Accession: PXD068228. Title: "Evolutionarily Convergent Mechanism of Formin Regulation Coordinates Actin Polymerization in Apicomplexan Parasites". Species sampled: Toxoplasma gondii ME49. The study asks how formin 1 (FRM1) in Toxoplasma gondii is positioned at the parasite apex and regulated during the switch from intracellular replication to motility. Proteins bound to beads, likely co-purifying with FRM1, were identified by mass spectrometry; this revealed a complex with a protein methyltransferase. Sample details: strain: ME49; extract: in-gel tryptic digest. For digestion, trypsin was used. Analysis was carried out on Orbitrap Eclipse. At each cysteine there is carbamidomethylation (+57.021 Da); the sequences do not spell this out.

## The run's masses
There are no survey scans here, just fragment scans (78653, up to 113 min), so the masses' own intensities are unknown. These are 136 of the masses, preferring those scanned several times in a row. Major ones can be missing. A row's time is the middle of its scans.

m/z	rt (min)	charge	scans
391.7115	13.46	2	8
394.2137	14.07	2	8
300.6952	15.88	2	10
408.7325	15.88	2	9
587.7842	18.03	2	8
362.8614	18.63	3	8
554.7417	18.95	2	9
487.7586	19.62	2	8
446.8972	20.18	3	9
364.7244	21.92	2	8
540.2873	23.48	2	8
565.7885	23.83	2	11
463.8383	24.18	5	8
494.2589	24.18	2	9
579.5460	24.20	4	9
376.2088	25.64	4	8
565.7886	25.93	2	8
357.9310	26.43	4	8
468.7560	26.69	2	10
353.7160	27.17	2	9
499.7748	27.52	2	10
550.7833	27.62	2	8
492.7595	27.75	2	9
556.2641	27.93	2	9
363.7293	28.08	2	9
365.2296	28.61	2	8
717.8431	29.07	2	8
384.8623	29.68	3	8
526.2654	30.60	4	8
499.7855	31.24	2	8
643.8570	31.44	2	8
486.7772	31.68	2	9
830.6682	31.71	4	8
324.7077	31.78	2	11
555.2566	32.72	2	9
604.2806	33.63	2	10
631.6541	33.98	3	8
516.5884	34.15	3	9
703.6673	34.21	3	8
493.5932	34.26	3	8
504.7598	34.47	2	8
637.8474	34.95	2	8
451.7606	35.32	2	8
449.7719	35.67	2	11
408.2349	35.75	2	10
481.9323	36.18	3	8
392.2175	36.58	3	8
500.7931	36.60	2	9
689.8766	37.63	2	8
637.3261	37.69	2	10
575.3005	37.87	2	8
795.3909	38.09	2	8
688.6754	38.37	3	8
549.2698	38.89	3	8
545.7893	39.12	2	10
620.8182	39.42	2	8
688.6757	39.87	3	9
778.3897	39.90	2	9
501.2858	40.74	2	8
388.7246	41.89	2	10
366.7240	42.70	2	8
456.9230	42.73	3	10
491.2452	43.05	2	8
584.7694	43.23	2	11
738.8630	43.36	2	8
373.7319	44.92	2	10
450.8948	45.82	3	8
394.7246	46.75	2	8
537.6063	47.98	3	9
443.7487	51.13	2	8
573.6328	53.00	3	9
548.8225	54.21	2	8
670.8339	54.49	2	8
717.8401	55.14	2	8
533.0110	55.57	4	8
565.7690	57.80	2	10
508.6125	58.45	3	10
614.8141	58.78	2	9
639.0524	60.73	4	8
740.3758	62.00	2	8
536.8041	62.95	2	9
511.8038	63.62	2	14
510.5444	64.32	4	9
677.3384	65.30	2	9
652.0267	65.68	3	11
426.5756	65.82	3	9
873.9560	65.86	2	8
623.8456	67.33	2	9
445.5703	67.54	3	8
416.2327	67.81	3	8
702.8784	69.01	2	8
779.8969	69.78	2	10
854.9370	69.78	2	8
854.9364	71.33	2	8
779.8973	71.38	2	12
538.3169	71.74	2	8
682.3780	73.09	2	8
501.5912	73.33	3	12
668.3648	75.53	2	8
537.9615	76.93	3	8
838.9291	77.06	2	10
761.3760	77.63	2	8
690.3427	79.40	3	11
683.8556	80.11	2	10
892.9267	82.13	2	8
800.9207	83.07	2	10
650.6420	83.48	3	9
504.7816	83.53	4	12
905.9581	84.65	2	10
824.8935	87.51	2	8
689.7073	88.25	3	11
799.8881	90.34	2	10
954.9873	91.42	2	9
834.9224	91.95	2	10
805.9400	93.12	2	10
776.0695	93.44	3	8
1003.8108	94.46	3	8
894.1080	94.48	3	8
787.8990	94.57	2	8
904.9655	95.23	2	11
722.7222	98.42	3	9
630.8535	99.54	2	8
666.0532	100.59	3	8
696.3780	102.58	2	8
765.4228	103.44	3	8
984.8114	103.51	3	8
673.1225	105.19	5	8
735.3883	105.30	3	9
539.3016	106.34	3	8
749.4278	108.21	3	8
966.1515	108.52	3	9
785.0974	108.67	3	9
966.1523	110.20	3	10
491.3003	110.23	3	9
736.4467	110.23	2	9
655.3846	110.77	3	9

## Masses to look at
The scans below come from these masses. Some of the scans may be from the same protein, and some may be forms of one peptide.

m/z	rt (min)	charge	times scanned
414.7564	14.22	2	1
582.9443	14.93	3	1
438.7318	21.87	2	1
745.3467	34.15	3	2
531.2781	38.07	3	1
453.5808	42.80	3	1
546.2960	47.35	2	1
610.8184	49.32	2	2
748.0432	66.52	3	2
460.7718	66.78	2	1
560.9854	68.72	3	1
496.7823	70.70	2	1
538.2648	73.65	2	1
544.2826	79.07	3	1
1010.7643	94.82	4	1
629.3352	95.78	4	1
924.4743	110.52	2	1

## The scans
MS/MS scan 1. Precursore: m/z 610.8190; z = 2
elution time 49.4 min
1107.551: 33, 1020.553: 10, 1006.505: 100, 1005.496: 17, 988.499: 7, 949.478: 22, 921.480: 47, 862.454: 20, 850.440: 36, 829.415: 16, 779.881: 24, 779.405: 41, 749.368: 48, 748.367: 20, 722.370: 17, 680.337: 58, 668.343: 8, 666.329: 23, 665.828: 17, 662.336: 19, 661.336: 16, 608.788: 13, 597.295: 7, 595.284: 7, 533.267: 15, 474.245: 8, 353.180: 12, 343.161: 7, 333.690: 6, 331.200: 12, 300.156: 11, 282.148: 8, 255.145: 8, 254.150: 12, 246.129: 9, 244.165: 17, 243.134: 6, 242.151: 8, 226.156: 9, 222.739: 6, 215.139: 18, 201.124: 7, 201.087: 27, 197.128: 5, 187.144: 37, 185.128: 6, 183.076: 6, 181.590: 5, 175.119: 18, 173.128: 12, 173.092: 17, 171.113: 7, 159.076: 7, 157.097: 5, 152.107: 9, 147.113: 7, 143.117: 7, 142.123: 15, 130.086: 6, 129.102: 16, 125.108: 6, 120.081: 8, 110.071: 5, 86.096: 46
Possible peptides:
* EAVAAVFSSSPR - almost certain, 99%
Ions assigned: {"imm F": 120.08, "a2": 173.09, "y1": 175.12, "b2-H2O": 183.08, "b2": 201.09, "internal AVA": 242.15, "y2-NH3": 255.15, "b3-H2O": 282.15, "b3": 300.16, "b4-H2O": 353.18, "y5": 533.27, "y6": 680.34, "y7": 779.41, "y8": 850.44, "y9": 921.48, "y10": 1020.55}

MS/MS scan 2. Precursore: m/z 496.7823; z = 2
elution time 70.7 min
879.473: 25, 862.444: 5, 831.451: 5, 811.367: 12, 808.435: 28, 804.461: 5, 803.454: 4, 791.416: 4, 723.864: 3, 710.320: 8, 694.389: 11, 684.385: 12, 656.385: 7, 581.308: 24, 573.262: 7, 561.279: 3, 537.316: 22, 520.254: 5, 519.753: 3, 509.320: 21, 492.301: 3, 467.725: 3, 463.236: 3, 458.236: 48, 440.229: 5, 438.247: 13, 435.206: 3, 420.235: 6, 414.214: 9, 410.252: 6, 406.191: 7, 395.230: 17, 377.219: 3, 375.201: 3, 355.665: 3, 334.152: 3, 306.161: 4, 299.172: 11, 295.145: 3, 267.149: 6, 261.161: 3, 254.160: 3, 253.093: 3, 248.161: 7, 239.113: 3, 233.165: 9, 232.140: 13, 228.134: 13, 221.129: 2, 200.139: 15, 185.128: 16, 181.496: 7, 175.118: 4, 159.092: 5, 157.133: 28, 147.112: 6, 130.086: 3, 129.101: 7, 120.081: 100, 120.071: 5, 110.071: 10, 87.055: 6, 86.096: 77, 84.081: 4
Possible peptides:
* LANIWFTK - almost certain, 99%
Ions assigned: {"imm K-NH3": 84.08, "imm L/I": 86.10, "imm N": 87.06, "imm F": 120.08, "y1-H2O": 129.10, "y1-NH3": 130.09, "y1": 147.11, "a2": 157.13, "imm W": 159.09, "b2": 185.13, "internal NI-CO": 200.14, "internal NI": 228.13, "y2": 248.16, "b3": 299.17, "internal WF-CO": 306.16, "internal WF": 334.15, "y3-H2O": 377.22, "y3": 395.23, "internal NIW": 414.21, "internal WFT": 435.21, "internal NIWF": 561.28, "y4": 581.31, "y5": 694.39, "y6-NH3": 791.42, "y6": 808.44, "y7-NH3": 862.44, "y7": 879.47}
Apparently also in the isolation window: RPPSVFFINITHDPEGR [z=4] - y1 175.12, y2 232.14, b2 254.16, b4 438.25, y4 458.24, b5 537.32, y5 573.26, b6 684.39, y6 710.32, y7 811.37, b7 831.45

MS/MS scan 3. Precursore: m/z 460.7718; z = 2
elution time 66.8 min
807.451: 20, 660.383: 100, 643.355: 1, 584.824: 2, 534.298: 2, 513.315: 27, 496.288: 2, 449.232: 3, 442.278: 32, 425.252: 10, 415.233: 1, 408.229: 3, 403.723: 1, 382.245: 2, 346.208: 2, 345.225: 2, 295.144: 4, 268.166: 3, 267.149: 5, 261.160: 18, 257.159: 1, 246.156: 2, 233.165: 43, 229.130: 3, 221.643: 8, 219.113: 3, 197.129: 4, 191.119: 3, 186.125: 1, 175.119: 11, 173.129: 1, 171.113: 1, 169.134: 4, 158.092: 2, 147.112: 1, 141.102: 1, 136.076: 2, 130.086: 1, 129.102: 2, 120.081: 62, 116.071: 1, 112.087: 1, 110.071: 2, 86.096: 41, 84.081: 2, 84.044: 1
Possible peptides:
* LFFAPVAR - almost certain, 99%
Ions assigned: {"imm L/I": 86.10, "imm R-NH3": 112.09, "imm F": 120.08, "y1-NH3": 158.09, "internal PV-CO": 169.13, "internal VA": 171.11, "y1": 175.12, "internal FA-CO": 191.12, "internal PV": 197.13, "internal FA": 219.11, "y4++": 221.64, "y2-NH3": 229.13, "a2": 233.17, "y2": 246.16, "y5++": 257.16, "b2": 261.16, "internal FF-CO": 267.15, "internal APV": 268.17, "internal FF": 295.14, "y3": 345.23, "b3": 408.23, "internal FAPV": 415.23, "y4-NH3": 425.25, "y4": 442.28, "y5-NH3": 496.29, "y5": 513.32, "y6-NH3": 643.36, "y6": 660.38, "y7": 807.45}

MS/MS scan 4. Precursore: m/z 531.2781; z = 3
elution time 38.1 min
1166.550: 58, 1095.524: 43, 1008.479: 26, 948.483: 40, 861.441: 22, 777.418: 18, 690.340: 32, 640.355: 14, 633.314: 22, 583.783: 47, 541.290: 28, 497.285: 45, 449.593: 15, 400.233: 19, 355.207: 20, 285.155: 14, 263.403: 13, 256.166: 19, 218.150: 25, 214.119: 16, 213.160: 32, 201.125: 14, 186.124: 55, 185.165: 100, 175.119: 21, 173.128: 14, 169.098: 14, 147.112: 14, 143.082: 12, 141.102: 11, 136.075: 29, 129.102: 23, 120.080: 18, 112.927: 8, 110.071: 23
Possible peptides:
* VINVASCAHVWHAK - almost certain, 99%
Ions assigned: {"imm H": 110.07, "y1-H2O": 129.10, "y1": 147.11, "a2": 185.17, "internal NV-CO": 186.12, "y2-NH3": 201.13, "b2": 213.16, "internal NV": 214.12, "y2": 218.15, "internal NVA": 285.16, "y3": 355.21, "y4": 541.29, "y10++": 583.78, "y11++": 633.31, "y5": 640.36, "y12++": 690.34, "y6": 777.42, "y8": 1008.48, "y9": 1095.52, "y10": 1166.55}

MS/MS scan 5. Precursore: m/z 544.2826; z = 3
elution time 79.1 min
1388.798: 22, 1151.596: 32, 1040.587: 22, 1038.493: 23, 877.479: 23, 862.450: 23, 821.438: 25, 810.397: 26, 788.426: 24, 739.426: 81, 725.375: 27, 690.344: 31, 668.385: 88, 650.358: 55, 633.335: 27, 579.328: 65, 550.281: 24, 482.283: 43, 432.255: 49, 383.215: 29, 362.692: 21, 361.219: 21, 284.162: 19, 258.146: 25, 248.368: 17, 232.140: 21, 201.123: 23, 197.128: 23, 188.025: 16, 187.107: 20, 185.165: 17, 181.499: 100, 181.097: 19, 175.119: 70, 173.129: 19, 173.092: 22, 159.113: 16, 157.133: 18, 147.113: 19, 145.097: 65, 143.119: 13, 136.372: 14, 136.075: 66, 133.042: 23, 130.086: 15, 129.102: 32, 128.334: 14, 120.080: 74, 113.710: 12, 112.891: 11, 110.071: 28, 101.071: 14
Possible peptides:
* VSVGHLDLCAFASVR - almost certain, 99%
Ions assigned: {"imm H": 110.07, "imm F": 120.08, "imm C(cam)": 133.04, "a2": 159.11, "y1": 175.12, "b2": 187.11, "internal ASV": 258.15, "y3": 361.22, "y4": 432.26, "y5": 579.33, "y6-NH3": 633.34, "y6": 650.36, "b7-H2O": 690.34, "y7": 810.40, "b8": 821.44, "y9": 1038.49, "y10": 1151.60}

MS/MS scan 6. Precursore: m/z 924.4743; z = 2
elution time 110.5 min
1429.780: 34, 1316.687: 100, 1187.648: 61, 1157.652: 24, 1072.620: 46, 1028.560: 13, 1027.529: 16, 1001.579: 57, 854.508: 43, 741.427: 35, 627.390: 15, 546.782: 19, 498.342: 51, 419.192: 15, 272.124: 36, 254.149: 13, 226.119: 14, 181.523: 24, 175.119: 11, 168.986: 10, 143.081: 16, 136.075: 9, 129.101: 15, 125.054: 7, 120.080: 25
Possible peptides:
* AAEFLEDAFLNEPLLR - almost certain, 99%
Ions assigned: {"imm F": 120.08, "b2": 143.08, "y1": 175.12, "b3": 272.12, "b4": 419.19, "y4": 498.34, "y5": 627.39, "y6": 741.43, "y7": 854.51, "y8": 1001.58, "y9": 1072.62, "y10": 1187.65, "y11": 1316.69, "y12": 1429.78}

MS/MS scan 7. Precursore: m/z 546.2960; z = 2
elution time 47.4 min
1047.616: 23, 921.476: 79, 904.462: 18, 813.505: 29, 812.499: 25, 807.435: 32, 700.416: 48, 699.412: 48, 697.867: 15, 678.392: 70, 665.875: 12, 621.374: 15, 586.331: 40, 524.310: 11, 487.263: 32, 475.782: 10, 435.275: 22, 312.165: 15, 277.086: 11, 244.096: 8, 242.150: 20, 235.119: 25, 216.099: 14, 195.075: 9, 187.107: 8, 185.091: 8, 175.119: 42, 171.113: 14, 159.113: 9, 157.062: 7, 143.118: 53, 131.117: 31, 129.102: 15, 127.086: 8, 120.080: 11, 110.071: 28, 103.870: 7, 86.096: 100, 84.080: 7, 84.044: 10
Possible peptides:
* AVNEGSVFLR - almost certain, 99%
Ions assigned: {"imm E-H2O": 84.04, "imm L/I": 86.10, "imm F": 120.08, "a2": 143.12, "internal SV-CO": 159.11, "b2": 171.11, "y1": 175.12, "internal SV": 187.11, "y3": 435.28, "y5": 621.37, "y6": 678.39, "y7": 807.44, "y8-NH3": 904.46, "y8": 921.48}

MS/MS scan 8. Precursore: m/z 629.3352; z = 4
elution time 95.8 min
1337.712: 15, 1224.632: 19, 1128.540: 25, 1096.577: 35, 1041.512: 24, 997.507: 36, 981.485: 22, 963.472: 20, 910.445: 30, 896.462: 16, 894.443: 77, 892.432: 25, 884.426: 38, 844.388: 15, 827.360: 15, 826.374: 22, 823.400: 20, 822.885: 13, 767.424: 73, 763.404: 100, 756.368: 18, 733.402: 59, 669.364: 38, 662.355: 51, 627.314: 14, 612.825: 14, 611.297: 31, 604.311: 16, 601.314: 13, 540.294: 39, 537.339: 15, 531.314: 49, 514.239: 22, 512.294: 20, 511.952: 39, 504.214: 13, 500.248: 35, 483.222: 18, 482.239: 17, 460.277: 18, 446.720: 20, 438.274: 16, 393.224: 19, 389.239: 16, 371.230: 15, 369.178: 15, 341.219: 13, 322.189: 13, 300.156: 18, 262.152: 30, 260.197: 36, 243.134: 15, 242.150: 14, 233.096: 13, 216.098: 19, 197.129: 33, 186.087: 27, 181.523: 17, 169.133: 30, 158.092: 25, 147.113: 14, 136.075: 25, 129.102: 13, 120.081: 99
Possible peptides:
* LAHAFPADSAPVLQVLQELHDSR - almost certain, 99%
Ions assigned: {"imm F": 120.08, "y1-NH3": 158.09, "internal PV-CO": 169.13, "internal PV": 197.13, "internal LQ": 242.15, "internal EL": 243.13, "y2": 262.15, "b3": 322.19, "internal VLQ": 341.22, "b4": 393.22, "internal PVLQ": 438.27, "b9-H2O++": 446.72, "b10-H2O++": 482.24, "y13+++": 511.95, "y4": 514.24, "internal PVLQV": 537.34, "b5": 540.29, "y10-NH3++": 604.31, "y10++": 612.83, "y5": 627.31, "y11++": 669.36, "y6": 756.37, "y13++": 767.42, "y7": 884.43, "b9-H2O": 892.43, "b9": 910.45, "b10-H2O": 963.47, "b10": 981.49, "y8": 997.51, "y9": 1096.58, "y10": 1224.63, "y11": 1337.71}

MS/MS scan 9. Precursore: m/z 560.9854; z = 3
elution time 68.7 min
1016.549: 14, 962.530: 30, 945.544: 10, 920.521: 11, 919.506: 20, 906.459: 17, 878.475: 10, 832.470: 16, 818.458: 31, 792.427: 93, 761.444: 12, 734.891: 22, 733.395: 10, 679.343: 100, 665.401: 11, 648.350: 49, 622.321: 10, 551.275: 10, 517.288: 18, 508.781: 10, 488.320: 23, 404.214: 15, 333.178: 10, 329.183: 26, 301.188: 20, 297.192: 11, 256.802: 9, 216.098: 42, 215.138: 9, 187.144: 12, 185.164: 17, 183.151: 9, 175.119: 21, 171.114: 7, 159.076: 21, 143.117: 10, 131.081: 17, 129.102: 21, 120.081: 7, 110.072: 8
Possible peptides:
* LPAKPSAPTGLCSLLR - highly likely, 90%
Ions assigned: {"y1": 175.12, "a2": 183.15, "internal PAK": 297.19, "y4": 488.32, "y9++": 508.78, "y5": 648.35, "b7": 665.40, "y6": 761.44, "y7": 818.46, "y8": 919.51, "b10": 920.52, "y9": 1016.55}
Apparently also in the isolation window: SAGLLGAFAGEK [z=2] - b2 159.08, b3 216.10, b4 329.18, y3 333.18, y4 404.21, y6 622.32, y7 679.34, y8 792.43, y10 962.53

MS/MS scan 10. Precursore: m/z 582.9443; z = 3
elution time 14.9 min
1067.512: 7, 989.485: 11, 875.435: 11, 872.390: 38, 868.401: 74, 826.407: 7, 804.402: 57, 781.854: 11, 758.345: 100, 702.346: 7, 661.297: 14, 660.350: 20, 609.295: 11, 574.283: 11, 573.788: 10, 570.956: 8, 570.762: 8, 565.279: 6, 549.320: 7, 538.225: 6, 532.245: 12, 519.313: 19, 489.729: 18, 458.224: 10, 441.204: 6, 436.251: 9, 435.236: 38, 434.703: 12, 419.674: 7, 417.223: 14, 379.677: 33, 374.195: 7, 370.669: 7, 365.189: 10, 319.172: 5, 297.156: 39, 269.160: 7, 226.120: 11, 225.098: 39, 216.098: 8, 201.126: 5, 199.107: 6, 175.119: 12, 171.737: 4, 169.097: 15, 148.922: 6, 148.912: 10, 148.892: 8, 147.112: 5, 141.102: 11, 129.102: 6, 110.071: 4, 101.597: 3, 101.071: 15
Possible peptides:
* SHPLPQSQNPEDQNR - almost certain, 99%
Ions assigned: {"imm Q": 101.07, "imm H": 110.07, "y1": 175.12, "internal QS": 216.10, "b2": 225.10, "internal PQ": 226.12, "b7-H2O++": 365.19, "y6-H2O++": 370.67, "b7++": 374.20, "y6++": 379.68, "y3": 417.22, "b4": 435.24, "y4": 532.25, "b6": 660.35, "y5": 661.30, "y6": 758.35, "y7": 872.39, "b8": 875.44, "b9": 989.49}

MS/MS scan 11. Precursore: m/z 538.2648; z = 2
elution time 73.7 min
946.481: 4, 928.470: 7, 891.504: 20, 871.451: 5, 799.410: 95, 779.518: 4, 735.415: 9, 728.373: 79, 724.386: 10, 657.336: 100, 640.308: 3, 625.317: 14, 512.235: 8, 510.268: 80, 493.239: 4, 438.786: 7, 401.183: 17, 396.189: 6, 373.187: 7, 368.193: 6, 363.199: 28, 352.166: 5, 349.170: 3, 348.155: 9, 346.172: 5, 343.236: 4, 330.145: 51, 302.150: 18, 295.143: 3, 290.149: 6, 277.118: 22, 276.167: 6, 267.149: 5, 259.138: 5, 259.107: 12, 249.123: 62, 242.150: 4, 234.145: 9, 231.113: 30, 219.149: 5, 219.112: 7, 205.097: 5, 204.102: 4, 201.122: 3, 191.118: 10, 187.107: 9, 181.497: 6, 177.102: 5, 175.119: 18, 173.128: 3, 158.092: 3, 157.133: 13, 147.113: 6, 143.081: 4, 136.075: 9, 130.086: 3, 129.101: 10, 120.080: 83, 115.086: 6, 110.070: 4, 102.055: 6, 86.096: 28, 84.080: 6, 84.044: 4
Possible peptides:
* EFAAFFSTR - almost certain, 99%
Ions assigned: {"imm E-H2O": 84.04, "a1": 102.06, "internal AA-CO": 115.09, "imm F": 120.08, "internal AA": 143.08, "y1-NH3": 158.09, "y1": 175.12, "internal FA-CO": 191.12, "internal FA": 219.11, "a2": 249.12, "b2-H2O": 259.11, "y2-NH3": 259.14, "internal FF-CO": 267.15, "y2": 276.17, "b2": 277.12, "internal FAA": 290.15, "internal FF": 295.14, "b3-H2O": 330.15, "y3-NH3": 346.17, "b3": 348.16, "y3": 363.20, "b4-H2O": 401.18, "y4-NH3": 493.24, "y4": 510.27, "y5-NH3": 640.31, "y5": 657.34, "y6": 728.37, "y7": 799.41, "y8-H2O": 928.47, "y8": 946.48}

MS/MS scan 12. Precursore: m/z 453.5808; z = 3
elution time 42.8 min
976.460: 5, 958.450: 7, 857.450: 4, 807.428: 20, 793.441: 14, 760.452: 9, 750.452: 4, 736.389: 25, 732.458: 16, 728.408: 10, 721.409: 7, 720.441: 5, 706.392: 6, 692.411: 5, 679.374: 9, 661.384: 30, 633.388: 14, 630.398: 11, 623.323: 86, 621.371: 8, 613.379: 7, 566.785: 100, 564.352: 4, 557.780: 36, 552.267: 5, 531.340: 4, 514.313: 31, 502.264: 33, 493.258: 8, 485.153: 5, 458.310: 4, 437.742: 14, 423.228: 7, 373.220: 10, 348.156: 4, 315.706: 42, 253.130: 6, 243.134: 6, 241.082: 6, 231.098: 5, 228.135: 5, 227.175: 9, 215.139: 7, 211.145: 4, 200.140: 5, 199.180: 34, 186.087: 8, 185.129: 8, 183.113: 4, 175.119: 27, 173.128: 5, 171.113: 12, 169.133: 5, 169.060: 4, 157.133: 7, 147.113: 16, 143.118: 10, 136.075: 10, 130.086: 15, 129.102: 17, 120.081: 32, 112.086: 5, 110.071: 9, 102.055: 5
Possible peptides:
* LLEEEDVSLRR - almost certain, 99%
Ions assigned: {"imm E": 102.06, "imm R-NH3": 112.09, "y1": 175.12, "a2": 199.18, "internal LE-CO": 215.14, "b2": 227.18, "internal LE": 243.13, "y5++": 315.71, "y6++": 373.22, "y7++": 437.74, "y8-H2O++": 493.26, "y8++": 502.26, "y4-NH3": 514.31, "y4": 531.34, "y9-H2O++": 557.78, "y9++": 566.79, "y5-NH3": 613.38, "y10++": 623.32, "y5": 630.40, "y6-NH3": 728.41, "y7-NH3": 857.45}
Apparently also in the isolation window: VAIAEFEK [z=2] - y1 147.11, b2 171.11, y3 423.23, y4 552.27, y6 736.39, y7 807.43

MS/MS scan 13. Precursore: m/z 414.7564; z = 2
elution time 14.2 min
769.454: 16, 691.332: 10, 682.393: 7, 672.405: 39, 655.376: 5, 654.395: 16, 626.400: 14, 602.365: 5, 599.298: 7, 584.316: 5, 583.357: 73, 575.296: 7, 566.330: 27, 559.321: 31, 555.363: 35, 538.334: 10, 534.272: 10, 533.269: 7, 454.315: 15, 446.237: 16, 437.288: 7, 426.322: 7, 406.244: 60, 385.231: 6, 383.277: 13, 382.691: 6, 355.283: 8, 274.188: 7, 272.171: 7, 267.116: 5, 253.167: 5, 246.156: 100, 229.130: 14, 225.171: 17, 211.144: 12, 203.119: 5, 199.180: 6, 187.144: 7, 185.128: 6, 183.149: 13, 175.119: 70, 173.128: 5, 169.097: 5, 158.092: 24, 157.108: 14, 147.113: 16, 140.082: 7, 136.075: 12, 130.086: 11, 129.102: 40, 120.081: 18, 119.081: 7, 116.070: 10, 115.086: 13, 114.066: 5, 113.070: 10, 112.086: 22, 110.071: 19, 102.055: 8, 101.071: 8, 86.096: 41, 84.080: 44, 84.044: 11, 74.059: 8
Possible peptides:
* RLIAEAR - almost certain, 99%
Ions assigned: {"imm E-H2O": 84.04, "imm L/I": 86.10, "imm E": 102.06, "imm R-NH3": 112.09, "y1-H2O": 157.11, "y1-NH3": 158.09, "y1": 175.12, "internal IA": 185.13, "y2-NH3": 229.13, "y2": 246.16, "b2-NH3": 253.17, "a3": 355.28, "b3": 383.28, "parent-NH3++": 406.24, "a4": 426.32, "b4-NH3": 437.29, "y4": 446.24, "b4": 454.32, "a5": 555.36, "y5": 559.32, "b5-NH3": 566.33, "b5": 583.36, "a6": 626.40, "b6": 654.40, "y6-NH3": 655.38, "y6": 672.41}

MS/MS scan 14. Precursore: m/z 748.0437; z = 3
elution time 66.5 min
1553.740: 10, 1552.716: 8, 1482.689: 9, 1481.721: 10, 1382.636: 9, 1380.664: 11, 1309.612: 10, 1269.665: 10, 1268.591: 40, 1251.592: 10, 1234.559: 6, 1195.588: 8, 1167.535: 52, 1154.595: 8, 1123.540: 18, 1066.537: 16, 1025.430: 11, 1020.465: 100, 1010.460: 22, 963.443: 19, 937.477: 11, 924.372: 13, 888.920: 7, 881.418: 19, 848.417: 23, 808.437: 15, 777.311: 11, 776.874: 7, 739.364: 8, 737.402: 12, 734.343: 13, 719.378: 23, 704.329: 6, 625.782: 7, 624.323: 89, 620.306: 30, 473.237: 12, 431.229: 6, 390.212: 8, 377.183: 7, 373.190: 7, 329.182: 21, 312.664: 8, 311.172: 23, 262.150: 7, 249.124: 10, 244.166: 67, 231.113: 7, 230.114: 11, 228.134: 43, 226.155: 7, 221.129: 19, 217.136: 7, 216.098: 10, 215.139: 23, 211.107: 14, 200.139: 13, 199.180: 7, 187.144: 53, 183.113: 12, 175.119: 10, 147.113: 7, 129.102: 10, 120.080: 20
Possible peptides:
* TIFTQVATANEEEALPHQSR - almost certain, 99%
Ions assigned: {"imm F": 120.08, "y1": 175.12, "a2": 187.14, "b2": 215.14, "y2": 262.15, "internal TQV-H2O": 311.17, "y5++": 312.66, "internal TQV": 329.18, "y3-NH3": 373.19, "internal FTQ": 377.18, "y3": 390.21, "y5": 624.32, "y6": 737.40, "y14++": 776.87, "y7": 808.44, "y16-H2O++": 881.42, "y8": 937.48, "y9": 1066.54, "y10": 1195.59, "y11": 1309.61, "y12": 1380.66, "y13": 1481.72, "y14": 1552.72}
Apparently also in the isolation window: MLQLEFSESQGAR [z=2] - y7 734.34, y9 1010.46, y10 1123.54, y11 1251.59

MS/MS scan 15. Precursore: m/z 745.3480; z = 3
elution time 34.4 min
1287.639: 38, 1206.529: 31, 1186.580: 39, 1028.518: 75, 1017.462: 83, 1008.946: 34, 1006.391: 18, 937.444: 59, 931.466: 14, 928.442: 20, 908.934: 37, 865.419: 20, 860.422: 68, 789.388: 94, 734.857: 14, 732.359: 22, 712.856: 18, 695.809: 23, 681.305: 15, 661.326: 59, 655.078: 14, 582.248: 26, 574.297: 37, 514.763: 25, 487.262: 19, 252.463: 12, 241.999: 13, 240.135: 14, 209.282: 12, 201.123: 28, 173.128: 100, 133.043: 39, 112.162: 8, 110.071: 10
Possible peptides:
* SLCGSGTFHTGTPAAGASSGASPR - almost certain, 99%
Ions assigned: {"imm H": 110.07, "imm C(cam)": 133.04, "a2": 173.13, "b2": 201.12, "internal PAA": 240.14, "y5": 487.26, "y12++": 514.76, "y6": 574.30, "y7": 661.33, "y16++": 712.86, "y8": 732.36, "y9": 789.39, "y10": 860.42, "y19++": 865.42, "y20++": 908.93, "y21-H2O++": 928.44, "y11": 931.47, "y21++": 937.44, "y22-NH3++": 1008.95, "y22++": 1017.46, "y12": 1028.52, "y14": 1186.58, "b12": 1206.53, "y15": 1287.64}

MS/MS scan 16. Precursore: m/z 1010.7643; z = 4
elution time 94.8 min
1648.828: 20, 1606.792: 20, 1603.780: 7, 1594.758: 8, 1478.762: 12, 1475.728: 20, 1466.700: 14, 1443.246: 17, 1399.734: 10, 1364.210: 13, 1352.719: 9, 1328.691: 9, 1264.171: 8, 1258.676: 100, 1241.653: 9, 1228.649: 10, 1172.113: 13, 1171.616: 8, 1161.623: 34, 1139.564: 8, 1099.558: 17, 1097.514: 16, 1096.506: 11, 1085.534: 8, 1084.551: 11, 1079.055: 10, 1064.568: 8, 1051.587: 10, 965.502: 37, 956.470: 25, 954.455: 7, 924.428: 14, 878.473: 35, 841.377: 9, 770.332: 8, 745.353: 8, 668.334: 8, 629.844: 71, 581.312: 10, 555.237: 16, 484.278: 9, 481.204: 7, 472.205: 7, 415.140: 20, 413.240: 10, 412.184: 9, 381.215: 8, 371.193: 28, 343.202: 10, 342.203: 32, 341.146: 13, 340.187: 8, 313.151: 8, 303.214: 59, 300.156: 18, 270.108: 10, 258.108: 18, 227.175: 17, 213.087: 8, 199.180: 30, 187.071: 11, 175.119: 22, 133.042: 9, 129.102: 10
Possible peptides:
* ILDAACTPDGAASAAEALGKPLETLQGCPPVSPLSYDKR - highly likely, 90%
Ions assigned: {"imm C(cam)": 133.04, "y1": 175.12, "internal DA": 187.07, "a2": 199.18, "internal PD": 213.09, "b2": 227.18, "internal DAA": 258.11, "internal PDG": 270.11, "internal LDA": 300.16, "y2": 303.21, "internal PLE": 340.19, "internal PDGA": 341.15, "b3": 342.20, "internal LDAA": 371.19, "internal PPVS": 381.22, "internal PDGAA": 412.18, "b4": 413.24, "b5": 484.28, "y11++": 629.84, "y5": 668.33, "b7": 745.35, "y7": 878.47, "y8": 965.50, "y9": 1064.57, "y19++": 1079.06, "y10": 1161.62, "y21++": 1171.62, "y21++ isotope": 1172.11, "y11-NH3": 1241.65, "y11": 1258.68, "y13": 1475.73, "y14": 1603.78}

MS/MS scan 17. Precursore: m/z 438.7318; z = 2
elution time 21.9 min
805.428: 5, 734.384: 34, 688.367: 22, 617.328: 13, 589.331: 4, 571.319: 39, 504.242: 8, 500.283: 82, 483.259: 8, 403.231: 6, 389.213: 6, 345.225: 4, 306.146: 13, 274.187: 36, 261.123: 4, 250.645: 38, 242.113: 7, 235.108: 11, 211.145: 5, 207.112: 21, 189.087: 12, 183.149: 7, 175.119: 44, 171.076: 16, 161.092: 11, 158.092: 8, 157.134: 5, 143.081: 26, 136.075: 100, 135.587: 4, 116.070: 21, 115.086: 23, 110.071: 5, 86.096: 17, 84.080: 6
Possible peptides:
* AAYAPIDR - almost certain, 99%
Ions assigned: {"imm L/I": 86.10, "a2": 115.09, "imm Y": 136.08, "b2": 143.08, "y1-NH3": 158.09, "y1": 175.12, "internal PI-CO": 183.15, "internal AY-CO": 207.11, "internal PI": 211.15, "internal AY": 235.11, "y4++": 250.65, "b3": 306.15, "y3": 403.23, "y4-NH3": 483.26, "y4": 500.28, "y5": 571.32, "y6": 734.38, "y7": 805.43}
Apparently also in the isolation window: STALDDVR [z=2] - b2 189.09, y2 274.19, y3 389.21, y4 504.24, y5 617.33, y6 688.37

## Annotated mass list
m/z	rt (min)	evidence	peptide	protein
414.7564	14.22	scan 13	RLIAEAR	Oxidoreductase, short chain dehydrogenase/reductase family protein (S8G3V4)
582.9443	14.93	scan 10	SHPLPQSQNPEDQNR	Adaptin n terminal region domain-containing protein (S8GJK1)
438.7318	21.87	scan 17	AAYAPIDR	Oxidoreductase, short chain dehydrogenase/reductase family protein (S8G3V4)
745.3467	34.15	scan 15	SLCGSGTFHTGTPAAGASSGASPR	Adaptin n terminal region domain-containing protein (S8GJK1)
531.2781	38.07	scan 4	VINVASCAHVWHAK	Oxidoreductase, short chain dehydrogenase/reductase family protein (S8G3V4)
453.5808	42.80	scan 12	LLEEEDVSLRR	Adaptin n terminal region domain-containing protein (S8GJK1)
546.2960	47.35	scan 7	AVNEGSVFLR	Adaptin n terminal region domain-containing protein (S8GJK1)
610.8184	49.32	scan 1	EAVAAVFSSSPR	Adaptin n terminal region domain-containing protein (S8GJK1)
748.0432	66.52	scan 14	TIFTQVATANEEEALPHQSR	Adaptin n terminal region domain-containing protein (S8GJK1)
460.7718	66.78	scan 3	LFFAPVAR	Oxidoreductase, short chain dehydrogenase/reductase family protein (S8G3V4)
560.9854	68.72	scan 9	LPAKPSAPTGLCSLLR	Oxidoreductase, short chain dehydrogenase/reductase family protein (S8G3V4)
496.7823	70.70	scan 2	LANIWFTK	Oxidoreductase, short chain dehydrogenase/reductase family protein (S8G3V4)
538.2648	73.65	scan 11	EFAAFFSTR	Oxidoreductase, short chain dehydrogenase/reductase family protein (S8G3V4)
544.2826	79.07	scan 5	VSVGHLDLCAFASVR	Oxidoreductase, short chain dehydrogenase/reductase family protein (S8G3V4)
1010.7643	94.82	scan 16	ILDAACTPDGAASAAEALGKPLETLQGCPPVSPLSYDKR	Oxidoreductase, short chain dehydrogenase/reductase family protein (S8G3V4)
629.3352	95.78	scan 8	LAHAFPADSAPVLQVLQELHDSR	Adaptin n terminal region domain-containing protein (S8GJK1)
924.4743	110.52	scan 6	AAEFLEDAFLNEPLLR	Adaptin n terminal region domain-containing protein (S8GJK1)

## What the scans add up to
- Scans 1, 6, 7, 8, 10, 12, 14 and 15: 8 peptides of Adaptin n terminal region domain-containing protein (TGME49_221940, S8GJK1). These scans cover residues 326-345, 493-503, 626-641, 717-739, 821-832, 964-978, 1125-1134 and 1188-1211 of its 1348 residues.
- Scans 2, 3, 4, 5, 9, 11, 13, 16 and 17: 9 peptides of Oxidoreductase, short chain dehydrogenase/reductase family protein (TGME49_309265, S8G3V4). These scans cover residues 285-300, 342-357, 388-396, 486-500, 578-591, 595-633, 641-648 and 653-659 of its 837 residues.